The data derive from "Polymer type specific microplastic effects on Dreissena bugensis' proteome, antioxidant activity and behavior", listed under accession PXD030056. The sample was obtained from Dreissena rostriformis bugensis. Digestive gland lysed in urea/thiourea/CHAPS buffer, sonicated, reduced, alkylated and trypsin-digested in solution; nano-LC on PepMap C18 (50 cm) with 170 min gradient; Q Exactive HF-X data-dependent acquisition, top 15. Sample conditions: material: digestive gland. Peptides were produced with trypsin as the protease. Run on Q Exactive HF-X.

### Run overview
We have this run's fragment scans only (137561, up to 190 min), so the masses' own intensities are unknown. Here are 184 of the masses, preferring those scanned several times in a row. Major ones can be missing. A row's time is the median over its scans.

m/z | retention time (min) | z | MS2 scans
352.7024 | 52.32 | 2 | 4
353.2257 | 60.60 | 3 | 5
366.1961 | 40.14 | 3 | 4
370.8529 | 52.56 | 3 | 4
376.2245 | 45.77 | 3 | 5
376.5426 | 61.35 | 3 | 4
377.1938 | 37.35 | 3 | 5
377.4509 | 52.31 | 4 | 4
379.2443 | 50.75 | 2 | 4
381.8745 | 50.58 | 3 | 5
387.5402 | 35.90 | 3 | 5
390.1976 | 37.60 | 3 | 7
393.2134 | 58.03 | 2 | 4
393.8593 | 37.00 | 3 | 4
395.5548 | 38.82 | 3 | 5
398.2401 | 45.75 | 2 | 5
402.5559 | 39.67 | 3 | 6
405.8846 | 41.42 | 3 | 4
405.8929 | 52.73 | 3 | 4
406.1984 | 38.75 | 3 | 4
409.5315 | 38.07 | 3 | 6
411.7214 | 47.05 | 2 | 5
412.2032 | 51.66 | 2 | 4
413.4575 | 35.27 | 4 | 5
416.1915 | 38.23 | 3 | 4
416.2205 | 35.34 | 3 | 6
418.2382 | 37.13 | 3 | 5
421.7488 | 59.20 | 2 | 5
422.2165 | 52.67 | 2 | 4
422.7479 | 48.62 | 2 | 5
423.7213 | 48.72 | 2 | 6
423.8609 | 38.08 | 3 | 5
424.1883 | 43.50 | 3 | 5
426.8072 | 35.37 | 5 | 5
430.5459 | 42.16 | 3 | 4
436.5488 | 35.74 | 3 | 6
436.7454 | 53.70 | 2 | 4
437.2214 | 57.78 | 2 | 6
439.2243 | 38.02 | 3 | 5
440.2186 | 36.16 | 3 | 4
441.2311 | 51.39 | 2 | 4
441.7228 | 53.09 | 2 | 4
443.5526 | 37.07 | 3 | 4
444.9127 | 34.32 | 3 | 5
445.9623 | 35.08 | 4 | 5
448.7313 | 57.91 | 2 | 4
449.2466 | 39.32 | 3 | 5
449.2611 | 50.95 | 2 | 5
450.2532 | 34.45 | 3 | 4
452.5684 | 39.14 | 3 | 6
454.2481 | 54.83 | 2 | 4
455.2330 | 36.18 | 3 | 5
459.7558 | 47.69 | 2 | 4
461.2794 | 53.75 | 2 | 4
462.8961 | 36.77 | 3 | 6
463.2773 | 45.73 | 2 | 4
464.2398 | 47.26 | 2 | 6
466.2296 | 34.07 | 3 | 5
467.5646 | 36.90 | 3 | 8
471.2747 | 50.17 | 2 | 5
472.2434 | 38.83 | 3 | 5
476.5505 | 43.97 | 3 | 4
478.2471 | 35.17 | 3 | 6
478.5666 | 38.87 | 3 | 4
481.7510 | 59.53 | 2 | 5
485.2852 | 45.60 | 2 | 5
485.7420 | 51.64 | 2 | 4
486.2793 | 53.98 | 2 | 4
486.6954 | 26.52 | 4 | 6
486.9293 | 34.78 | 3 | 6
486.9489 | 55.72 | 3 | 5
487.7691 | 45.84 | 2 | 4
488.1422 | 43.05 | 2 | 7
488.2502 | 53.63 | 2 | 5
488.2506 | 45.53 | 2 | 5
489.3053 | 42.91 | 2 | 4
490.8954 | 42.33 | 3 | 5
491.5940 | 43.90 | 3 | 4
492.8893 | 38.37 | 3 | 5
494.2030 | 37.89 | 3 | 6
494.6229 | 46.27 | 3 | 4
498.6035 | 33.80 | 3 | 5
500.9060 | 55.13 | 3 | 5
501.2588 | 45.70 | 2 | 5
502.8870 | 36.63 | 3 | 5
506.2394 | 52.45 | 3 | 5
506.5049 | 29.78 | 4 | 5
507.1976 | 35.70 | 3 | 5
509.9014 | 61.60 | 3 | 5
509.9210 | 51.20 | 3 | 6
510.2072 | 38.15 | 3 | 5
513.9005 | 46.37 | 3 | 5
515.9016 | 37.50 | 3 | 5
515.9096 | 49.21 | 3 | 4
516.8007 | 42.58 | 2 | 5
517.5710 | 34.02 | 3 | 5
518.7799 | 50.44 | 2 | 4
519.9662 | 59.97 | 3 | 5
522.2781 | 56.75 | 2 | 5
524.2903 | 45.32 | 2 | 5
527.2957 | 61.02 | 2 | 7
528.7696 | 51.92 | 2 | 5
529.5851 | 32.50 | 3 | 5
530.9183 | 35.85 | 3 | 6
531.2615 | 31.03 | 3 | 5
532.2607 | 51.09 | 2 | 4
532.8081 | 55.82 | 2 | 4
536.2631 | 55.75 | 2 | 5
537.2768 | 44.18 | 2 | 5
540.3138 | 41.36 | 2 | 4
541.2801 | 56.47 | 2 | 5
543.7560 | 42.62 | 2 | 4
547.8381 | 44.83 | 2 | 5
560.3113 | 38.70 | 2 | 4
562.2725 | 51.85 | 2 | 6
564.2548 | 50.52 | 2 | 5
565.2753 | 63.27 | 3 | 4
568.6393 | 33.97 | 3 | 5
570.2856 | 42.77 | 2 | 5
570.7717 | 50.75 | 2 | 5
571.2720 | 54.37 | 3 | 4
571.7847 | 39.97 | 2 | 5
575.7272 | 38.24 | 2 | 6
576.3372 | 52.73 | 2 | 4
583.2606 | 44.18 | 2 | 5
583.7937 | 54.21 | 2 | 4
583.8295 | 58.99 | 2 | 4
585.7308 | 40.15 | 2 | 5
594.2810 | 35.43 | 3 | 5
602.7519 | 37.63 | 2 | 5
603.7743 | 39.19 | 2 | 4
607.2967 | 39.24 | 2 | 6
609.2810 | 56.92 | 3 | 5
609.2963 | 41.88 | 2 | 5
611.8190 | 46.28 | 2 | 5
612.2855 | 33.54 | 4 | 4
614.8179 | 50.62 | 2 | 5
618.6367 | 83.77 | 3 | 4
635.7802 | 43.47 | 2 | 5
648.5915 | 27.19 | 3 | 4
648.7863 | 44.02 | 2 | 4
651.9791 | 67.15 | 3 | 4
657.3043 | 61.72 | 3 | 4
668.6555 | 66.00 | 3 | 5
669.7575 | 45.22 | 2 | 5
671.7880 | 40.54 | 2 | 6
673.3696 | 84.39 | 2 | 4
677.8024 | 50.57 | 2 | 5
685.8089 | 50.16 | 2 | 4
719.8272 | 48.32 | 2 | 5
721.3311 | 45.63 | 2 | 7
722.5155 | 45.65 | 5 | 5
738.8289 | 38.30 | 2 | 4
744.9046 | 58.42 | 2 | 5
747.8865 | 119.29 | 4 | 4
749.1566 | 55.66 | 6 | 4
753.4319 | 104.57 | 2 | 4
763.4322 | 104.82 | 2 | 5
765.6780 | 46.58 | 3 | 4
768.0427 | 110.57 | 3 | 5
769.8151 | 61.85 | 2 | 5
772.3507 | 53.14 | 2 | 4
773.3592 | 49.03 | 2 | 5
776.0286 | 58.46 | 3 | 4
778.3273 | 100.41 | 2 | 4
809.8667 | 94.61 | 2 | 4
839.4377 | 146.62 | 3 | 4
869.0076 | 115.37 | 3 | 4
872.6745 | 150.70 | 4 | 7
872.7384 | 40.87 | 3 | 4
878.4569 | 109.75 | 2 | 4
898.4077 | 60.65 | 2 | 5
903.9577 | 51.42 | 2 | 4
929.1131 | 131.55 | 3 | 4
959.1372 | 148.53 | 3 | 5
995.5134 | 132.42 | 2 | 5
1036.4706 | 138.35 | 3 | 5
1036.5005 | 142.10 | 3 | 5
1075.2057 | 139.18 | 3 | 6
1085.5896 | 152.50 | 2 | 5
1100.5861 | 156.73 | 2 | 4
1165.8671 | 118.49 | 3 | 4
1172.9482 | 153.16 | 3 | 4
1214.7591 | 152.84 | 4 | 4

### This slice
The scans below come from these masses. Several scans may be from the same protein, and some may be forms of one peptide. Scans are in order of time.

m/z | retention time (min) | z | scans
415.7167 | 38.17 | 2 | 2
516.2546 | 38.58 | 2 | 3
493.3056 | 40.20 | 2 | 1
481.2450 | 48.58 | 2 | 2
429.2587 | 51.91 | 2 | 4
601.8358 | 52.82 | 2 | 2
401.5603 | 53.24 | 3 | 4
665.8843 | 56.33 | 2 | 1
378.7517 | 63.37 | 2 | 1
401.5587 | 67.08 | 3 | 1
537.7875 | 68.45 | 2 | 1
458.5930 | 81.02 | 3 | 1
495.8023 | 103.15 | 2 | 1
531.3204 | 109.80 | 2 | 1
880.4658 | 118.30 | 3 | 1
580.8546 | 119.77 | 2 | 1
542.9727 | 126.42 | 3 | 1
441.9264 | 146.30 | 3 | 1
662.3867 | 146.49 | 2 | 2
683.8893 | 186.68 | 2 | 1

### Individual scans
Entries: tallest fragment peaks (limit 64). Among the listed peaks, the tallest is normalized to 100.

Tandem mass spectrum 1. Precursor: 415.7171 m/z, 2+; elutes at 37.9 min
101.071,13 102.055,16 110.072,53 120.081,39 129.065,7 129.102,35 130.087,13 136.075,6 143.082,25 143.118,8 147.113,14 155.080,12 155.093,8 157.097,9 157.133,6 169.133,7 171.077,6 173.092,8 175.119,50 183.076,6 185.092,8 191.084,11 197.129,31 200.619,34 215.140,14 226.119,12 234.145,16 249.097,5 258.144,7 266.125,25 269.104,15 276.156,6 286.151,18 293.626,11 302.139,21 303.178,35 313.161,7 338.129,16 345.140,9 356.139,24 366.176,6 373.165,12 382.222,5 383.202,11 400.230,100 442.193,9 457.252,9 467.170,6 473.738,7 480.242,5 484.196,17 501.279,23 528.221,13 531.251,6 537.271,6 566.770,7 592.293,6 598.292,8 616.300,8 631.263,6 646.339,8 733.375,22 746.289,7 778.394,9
Peaks accounted for:
m/z 129.102: y1-H2O+
m/z 733.375: y7+
m/z 102.055: E immonium
m/z 147.113: y1+
m/z 130.087: y1-NH3+
m/z 157.097: a2+
m/z 442.193: b5+
m/z 185.092: b2+
m/z 646.339: y6+
m/z 258.144: y2-H2O+
m/z 276.156: y2+
m/z 537.271: b6-H2O+
Candidate peptides:
1. PSAADIEK: 0.85
2. something else: 0.15
Protein: Large ribosomal subunit protein P2 (DPMN_033989, A0A9D4M6P6, Dreissena polymorpha)

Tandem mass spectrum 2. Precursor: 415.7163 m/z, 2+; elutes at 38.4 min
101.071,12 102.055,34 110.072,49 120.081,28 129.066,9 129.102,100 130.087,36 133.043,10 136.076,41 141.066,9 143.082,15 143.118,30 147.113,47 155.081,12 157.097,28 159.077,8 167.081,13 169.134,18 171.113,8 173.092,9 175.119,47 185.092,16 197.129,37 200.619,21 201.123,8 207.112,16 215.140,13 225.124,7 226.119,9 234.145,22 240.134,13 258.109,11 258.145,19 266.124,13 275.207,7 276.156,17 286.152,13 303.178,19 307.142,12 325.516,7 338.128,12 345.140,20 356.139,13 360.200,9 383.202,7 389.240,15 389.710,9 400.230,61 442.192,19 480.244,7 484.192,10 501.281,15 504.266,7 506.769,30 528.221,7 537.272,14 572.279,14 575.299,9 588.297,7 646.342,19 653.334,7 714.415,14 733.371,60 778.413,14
The same precursor as scan 1 and at about the same time. Recurring here: that scan's b2+, b5+, y1+, y2+, y6+ and y7+.
Peaks accounted for:
m/z 129.102: y1-H2O+
m/z 733.371: y7+
m/z 147.113: y1+
m/z 130.087: y1-NH3+
m/z 102.055: E immonium
m/z 157.097: a2+
m/z 345.140: internal SAAD
m/z 442.192: b5+
m/z 258.145: y2-H2O+
m/z 646.342: y6+
m/z 276.156: y2+
m/z 185.092: b2+
m/z 389.240: y3+
m/z 167.081: b2-H2O+
m/z 258.109: internal AAD
m/z 575.299: y5+
m/z 504.266: y4+
Candidate peptides:
1. PSAADIEK: 0.99
Protein: Large ribosomal subunit protein P2 (DPMN_033989, A0A9D4M6P6, Dreissena polymorpha)

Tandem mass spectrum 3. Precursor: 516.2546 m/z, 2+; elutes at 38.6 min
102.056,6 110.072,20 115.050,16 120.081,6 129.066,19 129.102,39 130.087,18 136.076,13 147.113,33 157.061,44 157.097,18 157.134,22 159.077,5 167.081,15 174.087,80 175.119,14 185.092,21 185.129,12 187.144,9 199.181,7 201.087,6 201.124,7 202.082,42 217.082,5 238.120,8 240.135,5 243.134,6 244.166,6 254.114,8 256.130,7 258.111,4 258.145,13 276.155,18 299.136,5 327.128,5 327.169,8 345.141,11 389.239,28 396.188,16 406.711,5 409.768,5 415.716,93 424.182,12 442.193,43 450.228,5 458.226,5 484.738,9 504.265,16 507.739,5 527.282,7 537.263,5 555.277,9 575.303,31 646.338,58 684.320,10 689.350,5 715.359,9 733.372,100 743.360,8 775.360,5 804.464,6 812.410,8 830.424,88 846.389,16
Relative to scan 1, the neutral mass is about 201.07 Da heavier. Recurring here: that scan's y1+, y2+, y6+ and y7+.
Peaks accounted for:
m/z 733.372: y7+
m/z 415.716: y8++
m/z 830.424: y8+
m/z 174.087: a2+
m/z 646.338: y6+
m/z 442.193: internal PSAAD
m/z 202.082: b2+
m/z 129.102: y1-H2O+
m/z 147.113: y1+
m/z 575.303: y5+
m/z 389.239: y3+
m/z 185.092: internal SP
m/z 276.155: y2+
m/z 157.097: internal SP-CO
m/z 130.087: y1-NH3+
m/z 504.265: y4+
m/z 167.081: internal SP-H2O
m/z 258.145: y2-H2O+
m/z 345.141: internal SAAD
m/z 715.359: y7-H2O+
m/z 555.277: internal PSAADI
m/z 327.169: internal PSAA
m/z 238.120: internal PSA-H2O
m/z 812.410: y8-H2O+
m/z 256.130: internal PSA
m/z 102.056: E immonium
m/z 243.134: internal IE
m/z 450.228: y9-H2O++
m/z 507.739: precursor-NH3++
m/z 299.136: b3+
m/z 159.077: internal SA
m/z 406.711: y8-H2O++
Candidate peptides:
1. NSPSAADIEK: 0.99
Protein: Large ribosomal subunit protein P2 (DPMN_033989, A0A9D4M6P6, Dreissena polymorpha)

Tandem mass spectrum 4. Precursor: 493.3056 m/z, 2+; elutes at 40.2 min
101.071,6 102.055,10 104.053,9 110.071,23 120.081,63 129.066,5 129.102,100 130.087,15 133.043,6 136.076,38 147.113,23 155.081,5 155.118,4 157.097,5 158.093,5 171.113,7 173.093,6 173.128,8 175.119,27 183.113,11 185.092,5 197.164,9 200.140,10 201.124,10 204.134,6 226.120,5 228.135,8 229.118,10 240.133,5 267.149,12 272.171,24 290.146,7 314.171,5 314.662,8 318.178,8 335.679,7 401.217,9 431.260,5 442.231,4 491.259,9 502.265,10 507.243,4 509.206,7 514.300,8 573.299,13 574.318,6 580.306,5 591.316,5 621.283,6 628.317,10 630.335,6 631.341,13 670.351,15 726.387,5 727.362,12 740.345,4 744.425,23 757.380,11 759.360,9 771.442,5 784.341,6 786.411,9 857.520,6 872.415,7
Peaks accounted for:
m/z 129.102: y1-H2O+
m/z 744.425: y7+
m/z 147.113: y1+
m/z 130.087: y1-NH3+
m/z 631.341: y6+
m/z 102.055: E immonium
m/z 318.178: y3+
m/z 204.134: y2+
m/z 431.260: y4+
Candidate peptides:
1. KIIAELNGK: 0.90
Protein: Large ribosomal subunit protein P2 (DPMN_033989, A0A9D4M6P6, Dreissena polymorpha)
Further peaks fit a co-eluting peptide: LDSPATPER, charge 2, m/z 493.25; its peaks: y1+ 175.119, b2+ 229.118, y3+ 401.217, y4+ 502.265, y5+ 573.299, y6+ 670.351, y7+ 757.380, y8+ 872.415

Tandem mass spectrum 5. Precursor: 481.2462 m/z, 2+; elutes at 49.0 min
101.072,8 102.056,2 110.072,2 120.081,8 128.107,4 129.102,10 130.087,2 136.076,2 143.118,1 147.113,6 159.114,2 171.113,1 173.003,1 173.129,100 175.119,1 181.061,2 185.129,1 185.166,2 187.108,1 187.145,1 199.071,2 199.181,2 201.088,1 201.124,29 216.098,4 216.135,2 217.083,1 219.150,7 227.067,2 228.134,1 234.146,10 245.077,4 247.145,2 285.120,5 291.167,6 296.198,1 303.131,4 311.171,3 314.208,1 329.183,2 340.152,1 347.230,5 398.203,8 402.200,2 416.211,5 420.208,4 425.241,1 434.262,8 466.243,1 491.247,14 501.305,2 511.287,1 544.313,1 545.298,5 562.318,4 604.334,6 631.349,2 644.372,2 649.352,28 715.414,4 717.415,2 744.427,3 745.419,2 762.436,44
Peaks accounted for:
m/z 491.247: y5+
m/z 129.102: y1-H2O+
m/z 234.146: y2+
m/z 291.167: y3+
m/z 147.113: y1+
m/z 604.334: y6+
m/z 245.077: b2+
m/z 420.208: y4+
m/z 717.415: y7+
m/z 130.087: y1-NH3+
m/z 216.135: y2-H2O+
m/z 402.200: y4-H2O+
m/z 227.067: b2-H2O+
m/z 102.056: a1+
m/z 340.152: b3-H2O+
m/z 217.083: a2+
Candidate peptides:
1. EDLIAEGSK: 0.99
Protein: Large ribosomal subunit protein P2 (DPMN_033989, A0A9D4M6P6, Dreissena polymorpha)

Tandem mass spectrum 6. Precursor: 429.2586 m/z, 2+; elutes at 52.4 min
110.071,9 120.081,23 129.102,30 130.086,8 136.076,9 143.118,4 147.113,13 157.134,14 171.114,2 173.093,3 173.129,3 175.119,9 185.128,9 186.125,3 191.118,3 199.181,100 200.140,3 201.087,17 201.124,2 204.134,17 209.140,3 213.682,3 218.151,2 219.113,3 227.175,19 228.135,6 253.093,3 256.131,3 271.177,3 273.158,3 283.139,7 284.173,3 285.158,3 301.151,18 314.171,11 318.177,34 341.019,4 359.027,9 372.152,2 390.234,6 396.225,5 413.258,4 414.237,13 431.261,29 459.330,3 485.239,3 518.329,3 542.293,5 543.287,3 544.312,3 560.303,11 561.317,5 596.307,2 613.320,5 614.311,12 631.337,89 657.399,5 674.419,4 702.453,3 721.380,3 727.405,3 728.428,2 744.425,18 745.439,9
Relative to scan 4, this peptide measures about 128.09 Da lighter. Shared peaks include scan 4's y1+, y2+, y3+, y4+, y6+ and y7+.
Peaks accounted for:
m/z 199.181: a2+
m/z 631.337: y6+
m/z 318.177: y3+
m/z 129.102: y1-H2O+
m/z 431.261: y4+
m/z 227.175: b2+
m/z 744.425: y7+
m/z 301.151: y3-NH3+
m/z 201.087: internal AE
m/z 204.134: y2+
m/z 157.134: internal IA-CO
m/z 147.113: y1+
m/z 414.237: y4-NH3+
m/z 614.311: y6-NH3+
m/z 314.171: internal IAE
m/z 560.303: y5+
m/z 185.128: internal IA
m/z 130.086: y1-NH3+
m/z 228.135: internal LN
m/z 542.293: y5-H2O+
m/z 186.125: y2-H2O+
m/z 173.093: internal AE-CO
m/z 200.140: internal LN-CO
m/z 285.158: internal LNG
m/z 727.405: y7-NH3+
Candidate peptides:
1. IIAELNGK: 0.99
Protein: Large ribosomal subunit protein P2 (DPMN_033989, A0A9D4M6P6, Dreissena polymorpha)

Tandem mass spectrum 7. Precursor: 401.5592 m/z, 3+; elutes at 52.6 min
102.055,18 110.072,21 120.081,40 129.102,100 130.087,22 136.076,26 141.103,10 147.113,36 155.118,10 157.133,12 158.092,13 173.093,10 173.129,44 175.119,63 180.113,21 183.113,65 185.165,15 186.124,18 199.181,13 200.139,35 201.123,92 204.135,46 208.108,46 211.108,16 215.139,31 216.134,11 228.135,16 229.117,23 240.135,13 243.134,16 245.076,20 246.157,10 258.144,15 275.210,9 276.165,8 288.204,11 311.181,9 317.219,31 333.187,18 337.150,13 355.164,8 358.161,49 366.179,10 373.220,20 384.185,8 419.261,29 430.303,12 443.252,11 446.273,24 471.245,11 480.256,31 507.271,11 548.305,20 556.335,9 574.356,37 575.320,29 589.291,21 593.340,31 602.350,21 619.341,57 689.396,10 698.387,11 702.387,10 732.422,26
Peaks accounted for:
m/z 129.102: y1-H2O+
m/z 619.341: y6+
m/z 358.161: b3+
m/z 147.113: y1+
m/z 215.139: a2+
m/z 419.261: y4+
m/z 732.422: y7+
m/z 130.087: y1-NH3+
m/z 548.305: y5+
m/z 102.055: E immonium
m/z 243.134: b2+
m/z 443.252: a4+
m/z 471.245: b4+
m/z 275.210: y2+
Candidate peptides:
1. LEDLIAEGSKK: 0.99
Protein: Large ribosomal subunit protein P2 (DPMN_033989, A0A9D4M6P6, Dreissena polymorpha)

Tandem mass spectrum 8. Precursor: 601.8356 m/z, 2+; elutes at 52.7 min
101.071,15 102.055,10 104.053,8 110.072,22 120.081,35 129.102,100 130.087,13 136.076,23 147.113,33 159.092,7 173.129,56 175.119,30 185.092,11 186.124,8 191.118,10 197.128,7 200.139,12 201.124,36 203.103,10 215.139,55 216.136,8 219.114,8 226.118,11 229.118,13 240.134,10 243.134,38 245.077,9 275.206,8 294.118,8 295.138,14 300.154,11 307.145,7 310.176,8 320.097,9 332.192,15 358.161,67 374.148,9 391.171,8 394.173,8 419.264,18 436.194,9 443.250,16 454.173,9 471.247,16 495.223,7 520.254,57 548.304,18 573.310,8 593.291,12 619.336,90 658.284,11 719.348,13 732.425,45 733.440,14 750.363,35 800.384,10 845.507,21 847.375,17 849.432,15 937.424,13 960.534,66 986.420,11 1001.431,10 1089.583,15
Same neutral mass as scan 7, at another charge and at about the same time. The peaks in common include scan 7's b3+, b4+, y1+, y2+, y4+, y5+, y6+ and y7+.
Peaks accounted for:
m/z 129.102: y1-H2O+
m/z 619.336: y6+
m/z 358.161: b3+
m/z 960.534: y9+
m/z 215.139: a2+
m/z 732.425: y7+
m/z 243.134: b2+
m/z 147.113: y1+
m/z 845.507: y8+
m/z 419.264: y4+
m/z 548.304: y5+
m/z 443.250: a4+
m/z 471.247: b4+
m/z 1089.583: y10+
m/z 130.087: y1-NH3+
m/z 102.055: E immonium
m/z 310.176: y6++
m/z 275.206: y2+
Candidate peptides:
1. LEDLIAEGSKK: 0.99
Protein: Large ribosomal subunit protein P2 (DPMN_033989, A0A9D4M6P6, Dreissena polymorpha)

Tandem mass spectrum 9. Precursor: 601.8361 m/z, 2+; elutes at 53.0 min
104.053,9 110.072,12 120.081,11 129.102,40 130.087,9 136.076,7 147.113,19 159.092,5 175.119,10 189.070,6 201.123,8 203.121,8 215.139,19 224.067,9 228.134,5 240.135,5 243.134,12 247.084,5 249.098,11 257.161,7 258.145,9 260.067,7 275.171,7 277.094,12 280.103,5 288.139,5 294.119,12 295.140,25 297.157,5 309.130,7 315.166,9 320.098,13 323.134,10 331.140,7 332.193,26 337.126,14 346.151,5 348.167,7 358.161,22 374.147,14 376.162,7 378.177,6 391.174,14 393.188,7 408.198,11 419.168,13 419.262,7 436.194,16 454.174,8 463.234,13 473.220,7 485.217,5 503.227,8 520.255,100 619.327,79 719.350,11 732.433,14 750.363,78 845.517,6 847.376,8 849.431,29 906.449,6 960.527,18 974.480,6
Same precursor as scan 8 and at about the same time. Shared peaks include that scan's b2+, b3+, y1+, y4+, y7+ and y8+.
Peaks accounted for:
m/z 129.102: y1-H2O+
m/z 358.161: b3+
m/z 147.113: y1+
m/z 215.139: a2+
m/z 732.433: y7+
m/z 243.134: b2+
m/z 130.087: y1-NH3+
m/z 419.262: y4+
m/z 845.517: y8+
Candidate peptides:
1. LEDLIAEGSKK: 0.90
Protein: Large ribosomal subunit protein P2 (DPMN_033989, A0A9D4M6P6, Dreissena polymorpha)

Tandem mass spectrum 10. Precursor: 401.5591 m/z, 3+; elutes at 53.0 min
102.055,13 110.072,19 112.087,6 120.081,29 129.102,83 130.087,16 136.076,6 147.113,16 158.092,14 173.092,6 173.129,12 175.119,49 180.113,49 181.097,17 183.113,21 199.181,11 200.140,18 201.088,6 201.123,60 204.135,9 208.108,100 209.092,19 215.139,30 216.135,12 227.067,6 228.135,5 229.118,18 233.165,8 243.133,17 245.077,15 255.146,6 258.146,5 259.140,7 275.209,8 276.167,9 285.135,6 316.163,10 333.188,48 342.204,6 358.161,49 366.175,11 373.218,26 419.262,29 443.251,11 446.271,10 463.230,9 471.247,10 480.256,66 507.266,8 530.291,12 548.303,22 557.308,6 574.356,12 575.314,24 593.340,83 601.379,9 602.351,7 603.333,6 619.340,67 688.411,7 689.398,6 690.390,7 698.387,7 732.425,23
The same precursor as scan 7 and at about the same time. Recurring here: that scan's b3+, b4+, y1+, y2+, y4+, y5+, y6+ and y7+.
Peaks accounted for:
m/z 129.102: y1-H2O+
m/z 619.340: y6+
m/z 358.161: b3+
m/z 215.139: a2+
m/z 419.262: y4+
m/z 732.425: y7+
m/z 548.303: y5+
m/z 243.133: b2+
m/z 147.113: y1+
m/z 130.087: y1-NH3+
m/z 102.055: E immonium
m/z 530.291: y5-H2O+
m/z 443.251: a4+
m/z 471.247: b4+
m/z 275.209: y2+
m/z 342.204: internal DLI
Candidate peptides:
1. LEDLIAEGSKK: 0.99
Protein: Large ribosomal subunit protein P2 (DPMN_033989, A0A9D4M6P6, Dreissena polymorpha)

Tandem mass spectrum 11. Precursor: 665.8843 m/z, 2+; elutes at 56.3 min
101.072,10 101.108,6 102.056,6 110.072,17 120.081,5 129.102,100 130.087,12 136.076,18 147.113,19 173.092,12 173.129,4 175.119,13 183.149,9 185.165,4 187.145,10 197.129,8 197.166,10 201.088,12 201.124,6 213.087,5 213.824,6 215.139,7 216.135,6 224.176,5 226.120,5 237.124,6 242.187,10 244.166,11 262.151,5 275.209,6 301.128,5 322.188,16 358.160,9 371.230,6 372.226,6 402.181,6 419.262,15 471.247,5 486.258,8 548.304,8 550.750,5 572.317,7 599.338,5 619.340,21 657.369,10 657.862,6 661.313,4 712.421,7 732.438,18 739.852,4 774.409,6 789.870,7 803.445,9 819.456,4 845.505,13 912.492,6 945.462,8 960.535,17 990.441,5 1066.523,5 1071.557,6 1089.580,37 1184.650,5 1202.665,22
Against scan 9, the neutral mass is about 128.10 Da heavier. Shared peaks include scan 9's y1+, y4+ and y8+. Moved by the same mass: that scan's b2+ to 371.230 (b3+ here), b3+ to 486.258 (b4+ here).
Peaks accounted for:
m/z 129.102: y1-H2O+
m/z 1089.580: y10+
m/z 1202.665: y11+
m/z 619.340: y6+
m/z 147.113: y1+
m/z 960.535: y9+
m/z 419.262: y4+
m/z 845.505: y8+
m/z 130.087: y1-NH3+
m/z 657.369: precursor-NH3++
m/z 242.187: b2+
m/z 358.160: internal LED
m/z 486.258: b4+
m/z 548.304: y5+
m/z 712.421: b6+
m/z 1071.557: y10-H2O+
m/z 371.230: b3+
m/z 101.108: a1+
m/z 275.209: y2+
m/z 102.056: E immonium
m/z 912.492: b8+
m/z 599.338: b5+
m/z 471.247: internal LEDL
m/z 224.176: b2-H2O+
m/z 1184.650: b11+
Candidate peptides:
1. KLEDLIAEGSKK: 0.99
Protein: Large ribosomal subunit protein P2 (DPMN_033989, A0A9D4M6P6, Dreissena polymorpha)

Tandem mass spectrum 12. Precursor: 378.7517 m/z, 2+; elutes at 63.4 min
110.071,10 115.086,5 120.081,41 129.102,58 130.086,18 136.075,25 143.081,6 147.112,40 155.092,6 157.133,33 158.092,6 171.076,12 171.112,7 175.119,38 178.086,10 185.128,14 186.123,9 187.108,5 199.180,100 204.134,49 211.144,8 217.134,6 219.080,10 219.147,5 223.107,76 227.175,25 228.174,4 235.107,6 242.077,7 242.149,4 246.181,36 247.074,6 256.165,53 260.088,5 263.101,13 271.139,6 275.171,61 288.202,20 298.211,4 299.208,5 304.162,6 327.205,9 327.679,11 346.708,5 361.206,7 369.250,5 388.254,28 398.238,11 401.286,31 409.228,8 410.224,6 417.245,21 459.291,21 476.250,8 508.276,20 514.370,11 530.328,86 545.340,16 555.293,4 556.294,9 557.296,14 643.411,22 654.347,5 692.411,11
Peaks accounted for:
m/z 199.180: a2+
m/z 530.328: y6+
m/z 275.171: y3+
m/z 129.102: y1-H2O+
m/z 256.165: internal LAA
m/z 204.134: y2+
m/z 147.112: y1+
m/z 388.254: y4+
m/z 227.175: b2+
m/z 643.411: y7+
m/z 459.291: y5+
m/z 130.086: y1-NH3+
m/z 186.123: y2-H2O+
m/z 187.108: y2-NH3+
m/z 369.250: b4+
m/z 242.149: internal LAG
m/z 298.211: b3+
Candidate peptides:
1. LLAALAGK: 0.99
Protein: Large ribosomal subunit protein P2 (DPMN_033989, A0A9D4M6P6, Dreissena polymorpha)

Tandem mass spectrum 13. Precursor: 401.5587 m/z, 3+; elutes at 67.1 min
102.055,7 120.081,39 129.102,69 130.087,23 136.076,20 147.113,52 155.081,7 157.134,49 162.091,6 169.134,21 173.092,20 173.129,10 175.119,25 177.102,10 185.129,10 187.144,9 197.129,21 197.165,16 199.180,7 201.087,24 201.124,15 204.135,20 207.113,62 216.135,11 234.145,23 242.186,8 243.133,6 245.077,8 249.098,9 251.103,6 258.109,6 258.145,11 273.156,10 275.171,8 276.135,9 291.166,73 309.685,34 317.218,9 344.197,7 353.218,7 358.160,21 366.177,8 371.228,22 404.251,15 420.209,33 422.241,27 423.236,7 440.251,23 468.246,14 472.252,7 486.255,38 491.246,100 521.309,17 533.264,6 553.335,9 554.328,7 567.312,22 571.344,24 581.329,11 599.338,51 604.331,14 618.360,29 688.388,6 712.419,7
Against scan 11, this peptide measures about 128.10 Da lighter. Shared peaks include scan 11's b2+, b3+, b4+, b5+, b6+ and y1+. Moved by the same mass: that scan's y4+ to 291.166 (y3+ here), y5+ to 420.209 (y4+ here), y6+ to 491.246 (y5+ here).
Peaks accounted for:
m/z 491.246: y5+
m/z 291.166: y3+
m/z 129.102: y1-H2O+
m/z 147.113: y1+
m/z 599.338: b5+
m/z 486.255: b4+
m/z 420.209: y4+
m/z 571.344: a5+
m/z 130.087: y1-NH3+
m/z 234.145: y2+
m/z 371.228: b3+
m/z 358.160: internal LED
m/z 604.331: y6+
m/z 468.246: b4-H2O+
m/z 581.329: b5-H2O+
m/z 216.135: y2-H2O+
m/z 273.156: y3-H2O+
m/z 242.186: b2+
m/z 353.218: b3-H2O+
m/z 102.055: E immonium
m/z 712.419: b6+
m/z 258.109: internal AEG
Candidate peptides:
1. KLEDLIAEGSK: 0.99
Protein: Large ribosomal subunit protein P2 (DPMN_033989, A0A9D4M6P6, Dreissena polymorpha)

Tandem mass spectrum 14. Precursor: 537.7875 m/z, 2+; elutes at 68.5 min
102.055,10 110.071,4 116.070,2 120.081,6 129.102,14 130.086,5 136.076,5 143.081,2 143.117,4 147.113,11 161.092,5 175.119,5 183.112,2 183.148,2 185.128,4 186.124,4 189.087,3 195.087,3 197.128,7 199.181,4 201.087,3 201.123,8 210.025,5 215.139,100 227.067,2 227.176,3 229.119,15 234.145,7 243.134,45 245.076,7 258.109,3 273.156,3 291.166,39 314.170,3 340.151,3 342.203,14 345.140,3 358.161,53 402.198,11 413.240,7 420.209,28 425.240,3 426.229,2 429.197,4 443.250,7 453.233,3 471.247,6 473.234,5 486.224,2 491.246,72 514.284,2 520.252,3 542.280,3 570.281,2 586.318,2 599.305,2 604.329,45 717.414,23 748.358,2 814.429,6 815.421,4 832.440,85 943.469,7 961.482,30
Compared with scan 5, this peptide measures about 113.08 Da heavier. The peaks in common include scan 5's y1+, y2+, y3+, y4+, y5+, y6+ and y7+. Moved by the same mass: that scan's b2+ to 358.161 (b3+ here).
Peaks accounted for:
m/z 215.139: a2+
m/z 832.440: y8+
m/z 491.246: y5+
m/z 358.161: b3+
m/z 604.329: y6+
m/z 243.134: b2+
m/z 291.166: y3+
m/z 961.482: y9+
m/z 420.209: y4+
m/z 717.414: y7+
m/z 229.119: internal DL
m/z 129.102: y1-H2O+
m/z 342.203: internal DLI
m/z 147.113: y1+
m/z 402.198: y4-H2O+
m/z 102.055: E immonium
m/z 201.123: internal DL-CO
m/z 943.469: y9-H2O+
m/z 234.145: y2+
m/z 443.250: a4+
m/z 413.240: internal DLIA
m/z 245.076: internal ED
m/z 471.247: b4+
m/z 814.429: y8-H2O+
m/z 473.234: y5-H2O+
m/z 130.086: y1-NH3+
m/z 199.181: internal LI-CO
m/z 185.128: internal IA
m/z 815.421: y8-NH3+
m/z 201.087: internal AE
m/z 258.109: internal AEG
m/z 227.176: internal LI
m/z 340.151: b3-H2O+
m/z 273.156: y3-H2O+
m/z 453.233: b4-H2O+
m/z 345.140: internal AEGS
m/z 314.170: internal IAE
m/z 227.067: internal ED-H2O
m/z 586.318: y6-H2O+
Candidate peptides:
1. LEDLIAEGSK: 0.99
Protein: Large ribosomal subunit protein P2 (DPMN_033989, A0A9D4M6P6, Dreissena polymorpha)

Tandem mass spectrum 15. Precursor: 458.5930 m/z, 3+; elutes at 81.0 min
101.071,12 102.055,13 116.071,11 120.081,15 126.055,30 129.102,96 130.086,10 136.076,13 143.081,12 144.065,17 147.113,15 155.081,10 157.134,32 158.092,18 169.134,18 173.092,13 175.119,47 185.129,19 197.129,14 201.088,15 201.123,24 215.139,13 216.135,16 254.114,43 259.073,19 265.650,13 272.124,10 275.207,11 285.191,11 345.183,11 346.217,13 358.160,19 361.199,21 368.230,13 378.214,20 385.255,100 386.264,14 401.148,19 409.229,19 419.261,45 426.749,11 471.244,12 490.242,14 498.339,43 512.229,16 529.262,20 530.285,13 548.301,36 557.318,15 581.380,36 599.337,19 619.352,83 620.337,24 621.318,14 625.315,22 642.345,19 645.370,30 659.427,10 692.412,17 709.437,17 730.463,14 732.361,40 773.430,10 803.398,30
Relative to scan 11, this peptide measures about 43.00 Da heavier. Shared peaks include that scan's y1+, y2+, y4+ and y5+. Shifted by that mass: scan 11's b2+ to 285.191, b4+ to 529.262, b5+ to 642.345.
Peaks accounted for:
m/z 129.102: y1-H2O+
m/z 419.261: y4+
m/z 548.301: y5+
m/z 625.315: b5-NH3+
m/z 378.214: b6++
m/z 529.262: b4+
m/z 358.160: internal LED
m/z 642.345: b5+
m/z 512.229: b4-NH3+
m/z 147.113: y1+
m/z 265.650: y5-H2O++
m/z 102.055: E immonium
m/z 471.244: internal LEDL
m/z 285.191: b2+
m/z 275.207: y2+
m/z 130.086: y1-NH3+
Candidate peptides:
1. (+43.01)-KLEDLIAEGSKK: 0.85
2. something else: 0.15
Protein: Large ribosomal subunit protein P2 (DPMN_033989, A0A9D4M6P6, Dreissena polymorpha)

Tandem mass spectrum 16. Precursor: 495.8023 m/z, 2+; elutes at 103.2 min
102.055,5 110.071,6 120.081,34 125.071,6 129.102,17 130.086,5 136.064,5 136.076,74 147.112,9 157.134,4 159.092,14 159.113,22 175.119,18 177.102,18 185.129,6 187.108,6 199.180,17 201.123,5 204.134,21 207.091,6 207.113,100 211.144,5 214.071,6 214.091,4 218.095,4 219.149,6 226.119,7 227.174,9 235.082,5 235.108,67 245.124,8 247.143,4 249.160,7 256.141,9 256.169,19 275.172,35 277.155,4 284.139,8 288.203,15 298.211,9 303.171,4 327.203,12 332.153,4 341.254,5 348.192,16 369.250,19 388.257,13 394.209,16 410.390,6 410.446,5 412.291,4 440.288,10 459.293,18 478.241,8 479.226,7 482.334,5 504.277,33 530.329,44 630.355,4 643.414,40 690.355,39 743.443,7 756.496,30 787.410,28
Compared with scan 12, the neutral mass is about 234.10 Da heavier. Shared peaks include that scan's y1+, y2+, y3+, y4+, y5+, y6+ and y7+.
Peaks accounted for:
m/z 207.113: a2+
m/z 136.076: Y immonium
m/z 235.108: b2+
m/z 530.329: y6+
m/z 643.414: y7+
m/z 275.172: y3+
m/z 756.496: y8+
m/z 204.134: y2+
m/z 369.250: internal LLAA
m/z 459.293: y5+
m/z 129.102: y1-H2O+
m/z 199.180: internal LL-CO
m/z 348.192: b3+
m/z 388.257: y4+
m/z 327.203: internal AALA
m/z 147.112: y1+
m/z 227.174: internal LL
m/z 298.211: internal LLA
m/z 249.160: internal YL-CO
m/z 185.129: internal LA
m/z 187.108: y2-NH3+
m/z 130.086: y1-NH3+
m/z 277.155: internal YL
m/z 157.134: internal LA-CO
Candidate peptides:
1. AYLLAALAGK: 0.99
Protein: Large ribosomal subunit protein P2 (DPMN_033989, A0A9D4M6P6, Dreissena polymorpha)

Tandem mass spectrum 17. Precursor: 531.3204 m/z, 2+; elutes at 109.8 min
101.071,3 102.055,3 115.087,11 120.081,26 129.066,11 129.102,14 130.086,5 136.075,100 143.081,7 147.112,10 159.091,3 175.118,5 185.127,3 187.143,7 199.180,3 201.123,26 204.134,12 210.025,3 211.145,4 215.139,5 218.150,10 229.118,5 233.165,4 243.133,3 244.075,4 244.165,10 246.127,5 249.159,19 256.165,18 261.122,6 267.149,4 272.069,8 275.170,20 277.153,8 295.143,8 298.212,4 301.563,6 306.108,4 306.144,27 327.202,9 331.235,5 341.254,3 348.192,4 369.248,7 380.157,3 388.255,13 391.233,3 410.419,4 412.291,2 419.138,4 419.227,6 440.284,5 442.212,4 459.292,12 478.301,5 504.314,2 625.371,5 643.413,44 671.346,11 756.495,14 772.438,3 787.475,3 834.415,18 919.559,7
Compared with scan 16, the neutral mass is about 71.04 Da heavier. The peaks in common include scan 16's y1+, y2+, y3+, y4+, y5+, y7+ and y8+. Shifted by that mass: scan 16's b2+ to 306.144 (b3+ here), b3+ to 419.227 (b4+ here).
Peaks accounted for:
m/z 136.075: Y immonium
m/z 643.413: y7+
m/z 306.144: b3+
m/z 275.170: y3+
m/z 249.159: internal YL-CO
m/z 256.165: internal LAA
m/z 756.495: y8+
m/z 129.102: y1-H2O+
m/z 388.255: y4+
m/z 204.134: y2+
m/z 459.292: y5+
m/z 115.087: a2+
m/z 129.066: internal AG
m/z 147.112: y1+
m/z 327.202: internal AALA
m/z 277.153: internal YL
m/z 369.248: internal LLAA
m/z 143.081: b2+
m/z 919.559: y9+
m/z 419.227: b4+
m/z 130.086: y1-NH3+
m/z 298.212: internal LLA
m/z 348.192: internal AYL
m/z 185.127: internal LA
m/z 787.475: b8+
m/z 391.233: a4+
m/z 101.071: internal AG-CO
Candidate peptides:
1. AAYLLAALAGK: 0.99
Protein: Large ribosomal subunit protein P2 (DPMN_033989, A0A9D4M6P6, Dreissena polymorpha)

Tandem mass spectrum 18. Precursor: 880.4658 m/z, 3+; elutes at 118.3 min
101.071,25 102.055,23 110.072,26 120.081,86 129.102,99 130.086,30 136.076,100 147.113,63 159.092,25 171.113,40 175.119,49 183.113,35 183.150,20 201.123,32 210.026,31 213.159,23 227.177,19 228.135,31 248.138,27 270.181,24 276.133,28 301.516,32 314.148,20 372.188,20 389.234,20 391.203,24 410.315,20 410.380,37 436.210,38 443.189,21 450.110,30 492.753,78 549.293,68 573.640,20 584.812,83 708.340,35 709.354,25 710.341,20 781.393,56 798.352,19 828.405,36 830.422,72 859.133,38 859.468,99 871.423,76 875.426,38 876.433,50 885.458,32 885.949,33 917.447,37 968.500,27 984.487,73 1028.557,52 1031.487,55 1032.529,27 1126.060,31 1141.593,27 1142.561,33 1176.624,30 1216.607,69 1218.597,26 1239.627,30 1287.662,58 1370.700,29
Compared with scan 3, the neutral mass is about 1607.88 Da heavier. The peaks in common include that scan's y1+, y3+ and y8+.
Peaks accounted for:
m/z 136.076: Y immonium
m/z 129.102: y1-H2O+
m/z 859.468: precursor-CH4SO+++ iso1
m/z 584.812: b10++
m/z 492.753: b8++
m/z 871.423: b7+
m/z 984.487: b8+
m/z 830.422: y8+
m/z 1216.607: y12+
m/z 549.293: b9++
m/z 147.113: y1+
m/z 1287.662: y13+
m/z 1031.487: y10+
m/z 1028.557: y21-H2O++
m/z 171.113: internal VA
m/z 436.210: b7++
m/z 859.133: precursor-CH4SO+++
m/z 917.447: y9+
m/z 708.340: b6+
m/z 1142.561: y11-NH3+
m/z 1126.060: b22++
m/z 130.086: y1-NH3+
m/z 1141.593: y11-H2O+
m/z 102.055: E immonium
m/z 389.234: y3+
m/z 227.177: internal LL
Candidate peptides:
1. M(+15.99)RYVAAYLLAALAGKNSPSAADIEK: 0.99
Protein: Large ribosomal subunit protein P2 (DPMN_033989, A0A9D4M6P6, Dreissena polymorpha)

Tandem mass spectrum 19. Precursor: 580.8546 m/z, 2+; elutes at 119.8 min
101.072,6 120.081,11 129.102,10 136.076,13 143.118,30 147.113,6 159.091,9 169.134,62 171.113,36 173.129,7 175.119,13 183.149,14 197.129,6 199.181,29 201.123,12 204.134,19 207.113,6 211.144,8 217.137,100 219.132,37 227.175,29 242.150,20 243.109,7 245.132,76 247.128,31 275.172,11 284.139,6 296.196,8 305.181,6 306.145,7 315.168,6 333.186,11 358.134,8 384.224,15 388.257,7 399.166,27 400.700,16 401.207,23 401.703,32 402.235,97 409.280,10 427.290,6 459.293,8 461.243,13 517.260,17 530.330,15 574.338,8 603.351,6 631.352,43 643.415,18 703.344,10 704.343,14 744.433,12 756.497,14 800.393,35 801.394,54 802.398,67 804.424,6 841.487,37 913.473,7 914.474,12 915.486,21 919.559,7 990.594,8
Relative to scan 17, the neutral mass is about 99.07 Da heavier. The peaks in common include that scan's y1+, y2+, y3+, y4+, y5+, y7+, y8+ and y9+. Shifted by that mass: that scan's b2+ to 242.150 (b3+ here).
Peaks accounted for:
m/z 171.113: b2+
m/z 143.118: a2+
m/z 242.150: b3+
m/z 204.134: y2+
m/z 643.415: y7+
m/z 530.330: y6+
m/z 756.497: y8+
m/z 136.076: Y immonium
m/z 275.172: y3+
m/z 129.102: y1-H2O+
m/z 459.293: y5+
m/z 990.594: y10+
m/z 388.257: y4+
m/z 919.559: y9+
m/z 147.113: y1+
Candidate peptides:
1. VAAYLLAALAGK: 0.99
Protein: Large ribosomal subunit protein P2 (DPMN_033989, A0A9D4M6P6, Dreissena polymorpha)

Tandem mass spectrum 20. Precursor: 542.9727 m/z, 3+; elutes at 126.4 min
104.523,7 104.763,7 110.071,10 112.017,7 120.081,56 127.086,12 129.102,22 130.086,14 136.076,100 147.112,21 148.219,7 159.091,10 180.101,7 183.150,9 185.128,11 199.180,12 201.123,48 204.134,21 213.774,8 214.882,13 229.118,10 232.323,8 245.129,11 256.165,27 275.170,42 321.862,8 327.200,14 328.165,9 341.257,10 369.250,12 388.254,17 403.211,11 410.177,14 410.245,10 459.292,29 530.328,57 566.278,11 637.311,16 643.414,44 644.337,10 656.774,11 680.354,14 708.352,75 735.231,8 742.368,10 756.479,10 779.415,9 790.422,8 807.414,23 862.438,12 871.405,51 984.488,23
Against scan 18, this peptide measures about 1012.48 Da lighter. Recurring here: scan 18's b6+, b7+, b8+ and y1+. Shifted by that mass: scan 18's y12+ to 204.134 (y2+ here).
Peaks accounted for:
m/z 136.076: Y immonium
m/z 708.352: b6+
m/z 530.328: y6+
m/z 871.405: b7+
m/z 643.414: y7+
m/z 275.170: y3+
m/z 459.292: y5+
m/z 256.165: internal LAA
m/z 807.414: b7-CH4SO+
m/z 984.488: b8+
m/z 129.102: y1-H2O+
m/z 204.134: y2+
m/z 147.112: y1+
m/z 388.254: y4+
m/z 637.311: b5+
m/z 327.200: internal AALA
m/z 130.086: y1-NH3+
m/z 680.354: a6+
m/z 369.250: internal LLAA
m/z 185.128: internal LA
m/z 566.278: b4+
Candidate peptides:
1. M(+15.99)RYVAAYLLAALAGK: 0.99
Protein: Large ribosomal subunit protein P2 (DPMN_033989, A0A9D4M6P6, Dreissena polymorpha)

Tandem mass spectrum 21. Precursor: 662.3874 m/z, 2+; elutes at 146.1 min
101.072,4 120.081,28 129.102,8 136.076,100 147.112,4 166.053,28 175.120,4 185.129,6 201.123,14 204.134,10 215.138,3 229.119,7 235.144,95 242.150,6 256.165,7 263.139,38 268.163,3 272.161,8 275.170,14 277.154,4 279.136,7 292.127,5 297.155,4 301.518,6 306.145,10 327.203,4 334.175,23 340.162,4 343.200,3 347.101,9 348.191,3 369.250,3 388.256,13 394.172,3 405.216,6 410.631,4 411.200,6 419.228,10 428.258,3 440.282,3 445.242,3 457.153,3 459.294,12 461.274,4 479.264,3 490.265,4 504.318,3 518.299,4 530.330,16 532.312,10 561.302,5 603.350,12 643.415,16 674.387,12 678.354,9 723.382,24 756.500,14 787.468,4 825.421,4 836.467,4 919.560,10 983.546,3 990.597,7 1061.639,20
Against scan 19, the neutral mass is about 163.07 Da heavier. The peaks in common include scan 19's y3+, y4+, y5+, y6+, y7+, y8+, y9+ and y10+. Moved by the same mass: scan 19's b2+ to 334.175 (b3+ here), b3+ to 405.216 (b4+ here).
Peaks accounted for:
m/z 136.076: Y immonium
m/z 235.144: a2+
m/z 263.139: b2+
m/z 334.175: b3+
m/z 1061.639: y11+
m/z 530.330: y6+
m/z 643.415: y7+
m/z 275.170: y3+
m/z 756.500: y8+
m/z 388.256: y4+
m/z 459.294: y5+
m/z 919.560: y9+
m/z 306.145: internal AAY
m/z 419.228: internal AAYL
m/z 204.134: y2+
m/z 129.102: y1-H2O+
m/z 990.597: y10+
m/z 256.165: internal LAA
m/z 405.216: b4+
m/z 242.150: internal VAA
m/z 185.129: internal LA
m/z 327.203: internal AALA
m/z 277.154: internal YL
m/z 461.274: internal AYLL
m/z 147.112: y1+
m/z 369.250: internal LLAA
m/z 348.191: internal AYL
Candidate peptides:
1. YVAAYLLAALAGK: 0.99
Protein: Large ribosomal subunit protein P2 (DPMN_033989, A0A9D4M6P6, Dreissena polymorpha)

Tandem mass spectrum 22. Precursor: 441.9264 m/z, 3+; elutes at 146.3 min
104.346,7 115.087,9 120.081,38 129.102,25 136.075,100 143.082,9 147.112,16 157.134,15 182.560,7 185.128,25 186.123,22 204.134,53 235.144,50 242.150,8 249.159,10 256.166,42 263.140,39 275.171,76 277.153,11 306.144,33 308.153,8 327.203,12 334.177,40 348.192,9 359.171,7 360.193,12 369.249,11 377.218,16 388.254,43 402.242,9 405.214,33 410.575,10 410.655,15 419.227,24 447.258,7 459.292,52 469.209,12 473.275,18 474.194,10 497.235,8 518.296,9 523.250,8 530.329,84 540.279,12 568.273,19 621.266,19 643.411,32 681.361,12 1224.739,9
Same neutral mass as scan 21, in a different charge state and at about the same time. The peaks in common include that scan's b4+, y1+, y2+, y3+, y4+, y5+, y6+ and y7+.
Peaks accounted for:
m/z 136.075: Y immonium
m/z 530.329: y6+
m/z 275.171: y3+
m/z 204.134: y2+
m/z 459.292: y5+
m/z 235.144: a2+
m/z 388.254: y4+
m/z 256.166: internal LAA
m/z 334.177: b3+
m/z 263.140: b2+
m/z 306.144: internal AAY
m/z 405.214: b4+
m/z 643.411: y7+
m/z 185.128: internal LA
m/z 129.102: y1-H2O+
m/z 419.227: internal AAYL
m/z 186.123: y2-H2O+
m/z 568.273: b5+
m/z 147.112: y1+
m/z 377.218: a4+
m/z 157.134: internal LA-CO
m/z 327.203: internal AALA
m/z 540.279: a5+
m/z 681.361: b6+
m/z 277.153: internal YL
m/z 369.249: internal LLAA
m/z 249.159: internal YL-CO
m/z 115.087: internal AA-CO
m/z 143.082: internal AA
m/z 348.192: internal AYL
m/z 242.150: internal VAA
Candidate peptides:
1. YVAAYLLAALAGK: 0.99
Protein: Large ribosomal subunit protein P2 (DPMN_033989, A0A9D4M6P6, Dreissena polymorpha)

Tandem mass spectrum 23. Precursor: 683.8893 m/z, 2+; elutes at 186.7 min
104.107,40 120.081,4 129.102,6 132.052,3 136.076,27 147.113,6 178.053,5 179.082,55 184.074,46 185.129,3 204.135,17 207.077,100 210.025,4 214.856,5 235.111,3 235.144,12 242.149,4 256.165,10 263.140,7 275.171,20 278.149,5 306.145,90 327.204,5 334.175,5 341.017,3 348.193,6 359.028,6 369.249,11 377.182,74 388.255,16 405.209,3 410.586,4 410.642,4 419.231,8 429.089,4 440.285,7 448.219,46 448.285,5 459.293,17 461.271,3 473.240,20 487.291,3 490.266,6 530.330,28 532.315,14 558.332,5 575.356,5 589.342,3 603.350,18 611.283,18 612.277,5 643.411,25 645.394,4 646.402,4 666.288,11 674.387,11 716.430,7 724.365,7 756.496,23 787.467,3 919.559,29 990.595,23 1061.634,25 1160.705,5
Against scan 21, the neutral mass is about 43.00 Da heavier. Recurring here: that scan's y4+, y5+, y6+, y7+, y8+, y9+, y10+ and y11+. Moved by the same mass: that scan's b2+ to 306.145, b3+ to 377.182, b4+ to 448.219.
Peaks accounted for:
m/z 207.077: b1+
m/z 306.145: b2+
m/z 377.182: b3+
m/z 179.082: a1+
m/z 448.219: b4+
m/z 919.559: y9+
m/z 530.330: y6+
m/z 136.076: Y immonium
m/z 1061.634: y11+
m/z 643.411: y7+
m/z 756.496: y8+
m/z 990.595: y10+
m/z 275.171: y3+
m/z 611.283: b5+
m/z 204.135: y2+
m/z 459.293: y5+
m/z 388.255: y4+
m/z 369.249: internal LLAA
m/z 256.165: internal LAA
m/z 419.231: internal AAYL
m/z 724.365: b6+
m/z 348.193: internal AYL
m/z 129.102: y1-H2O+
m/z 147.113: y1+
m/z 278.149: a2+
m/z 327.204: internal AALA
m/z 1160.705: y12+
m/z 242.149: internal VAA
m/z 185.129: internal LA
m/z 487.291: y10-NH3++
Candidate peptides:
1. (+43.01)-YVAAYLLAALAGK: 0.90
Protein: Large ribosomal subunit protein P2 (DPMN_033989, A0A9D4M6P6, Dreissena polymorpha)

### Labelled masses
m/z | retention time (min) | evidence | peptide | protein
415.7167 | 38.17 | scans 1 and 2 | PSAADIEK | Large ribosomal subunit protein P2 (A0A9D4M6P6)
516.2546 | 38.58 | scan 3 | NSPSAADIEK | Large ribosomal subunit protein P2 (A0A9D4M6P6)
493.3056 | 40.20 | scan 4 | KIIAELNGK | Large ribosomal subunit protein P2 (A0A9D4M6P6)
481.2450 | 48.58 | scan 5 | EDLIAEGSK | Large ribosomal subunit protein P2 (A0A9D4M6P6)
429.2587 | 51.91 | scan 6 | IIAELNGK | Large ribosomal subunit protein P2 (A0A9D4M6P6)
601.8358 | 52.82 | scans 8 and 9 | LEDLIAEGSKK | Large ribosomal subunit protein P2 (A0A9D4M6P6)
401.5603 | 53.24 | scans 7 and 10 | LEDLIAEGSKK | Large ribosomal subunit protein P2 (A0A9D4M6P6)
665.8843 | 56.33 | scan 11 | KLEDLIAEGSKK | Large ribosomal subunit protein P2 (A0A9D4M6P6)
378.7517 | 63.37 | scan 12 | LLAALAGK | Large ribosomal subunit protein P2 (A0A9D4M6P6)
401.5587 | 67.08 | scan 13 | KLEDLIAEGSK | Large ribosomal subunit protein P2 (A0A9D4M6P6)
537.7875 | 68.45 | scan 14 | LEDLIAEGSK | Large ribosomal subunit protein P2 (A0A9D4M6P6)
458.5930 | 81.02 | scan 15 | (+43.01)-KLEDLIAEGSKK | Large ribosomal subunit protein P2 (A0A9D4M6P6)
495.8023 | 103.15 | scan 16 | AYLLAALAGK | Large ribosomal subunit protein P2 (A0A9D4M6P6)
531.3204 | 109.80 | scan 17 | AAYLLAALAGK | Large ribosomal subunit protein P2 (A0A9D4M6P6)
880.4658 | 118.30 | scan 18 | M(+15.99)RYVAAYLLAALAGKNSPSAADIEK | Large ribosomal subunit protein P2 (A0A9D4M6P6)
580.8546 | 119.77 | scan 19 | VAAYLLAALAGK | Large ribosomal subunit protein P2 (A0A9D4M6P6)
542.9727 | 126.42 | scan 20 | M(+15.99)RYVAAYLLAALAGK | Large ribosomal subunit protein P2 (A0A9D4M6P6)
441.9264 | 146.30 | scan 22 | YVAAYLLAALAGK | Large ribosomal subunit protein P2 (A0A9D4M6P6)
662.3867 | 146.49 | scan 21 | YVAAYLLAALAGK | Large ribosomal subunit protein P2 (A0A9D4M6P6)
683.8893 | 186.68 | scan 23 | (+43.01)-YVAAYLLAALAGK | Large ribosomal subunit protein P2 (A0A9D4M6P6)

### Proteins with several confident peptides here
- Scans 1, 2, 3, 4, 5, 6, 7, 8, 9, 10, 11, 12, 13, 14, 15, 16, 17, 18, 19, 20, 21, 22 and 23: 16 peptides of Large ribosomal subunit protein P2 (DPMN_033989, A0A9D4M6P6, Dreissena polymorpha). These scans cover residues 1-25 and 41-61 of its 118 residues.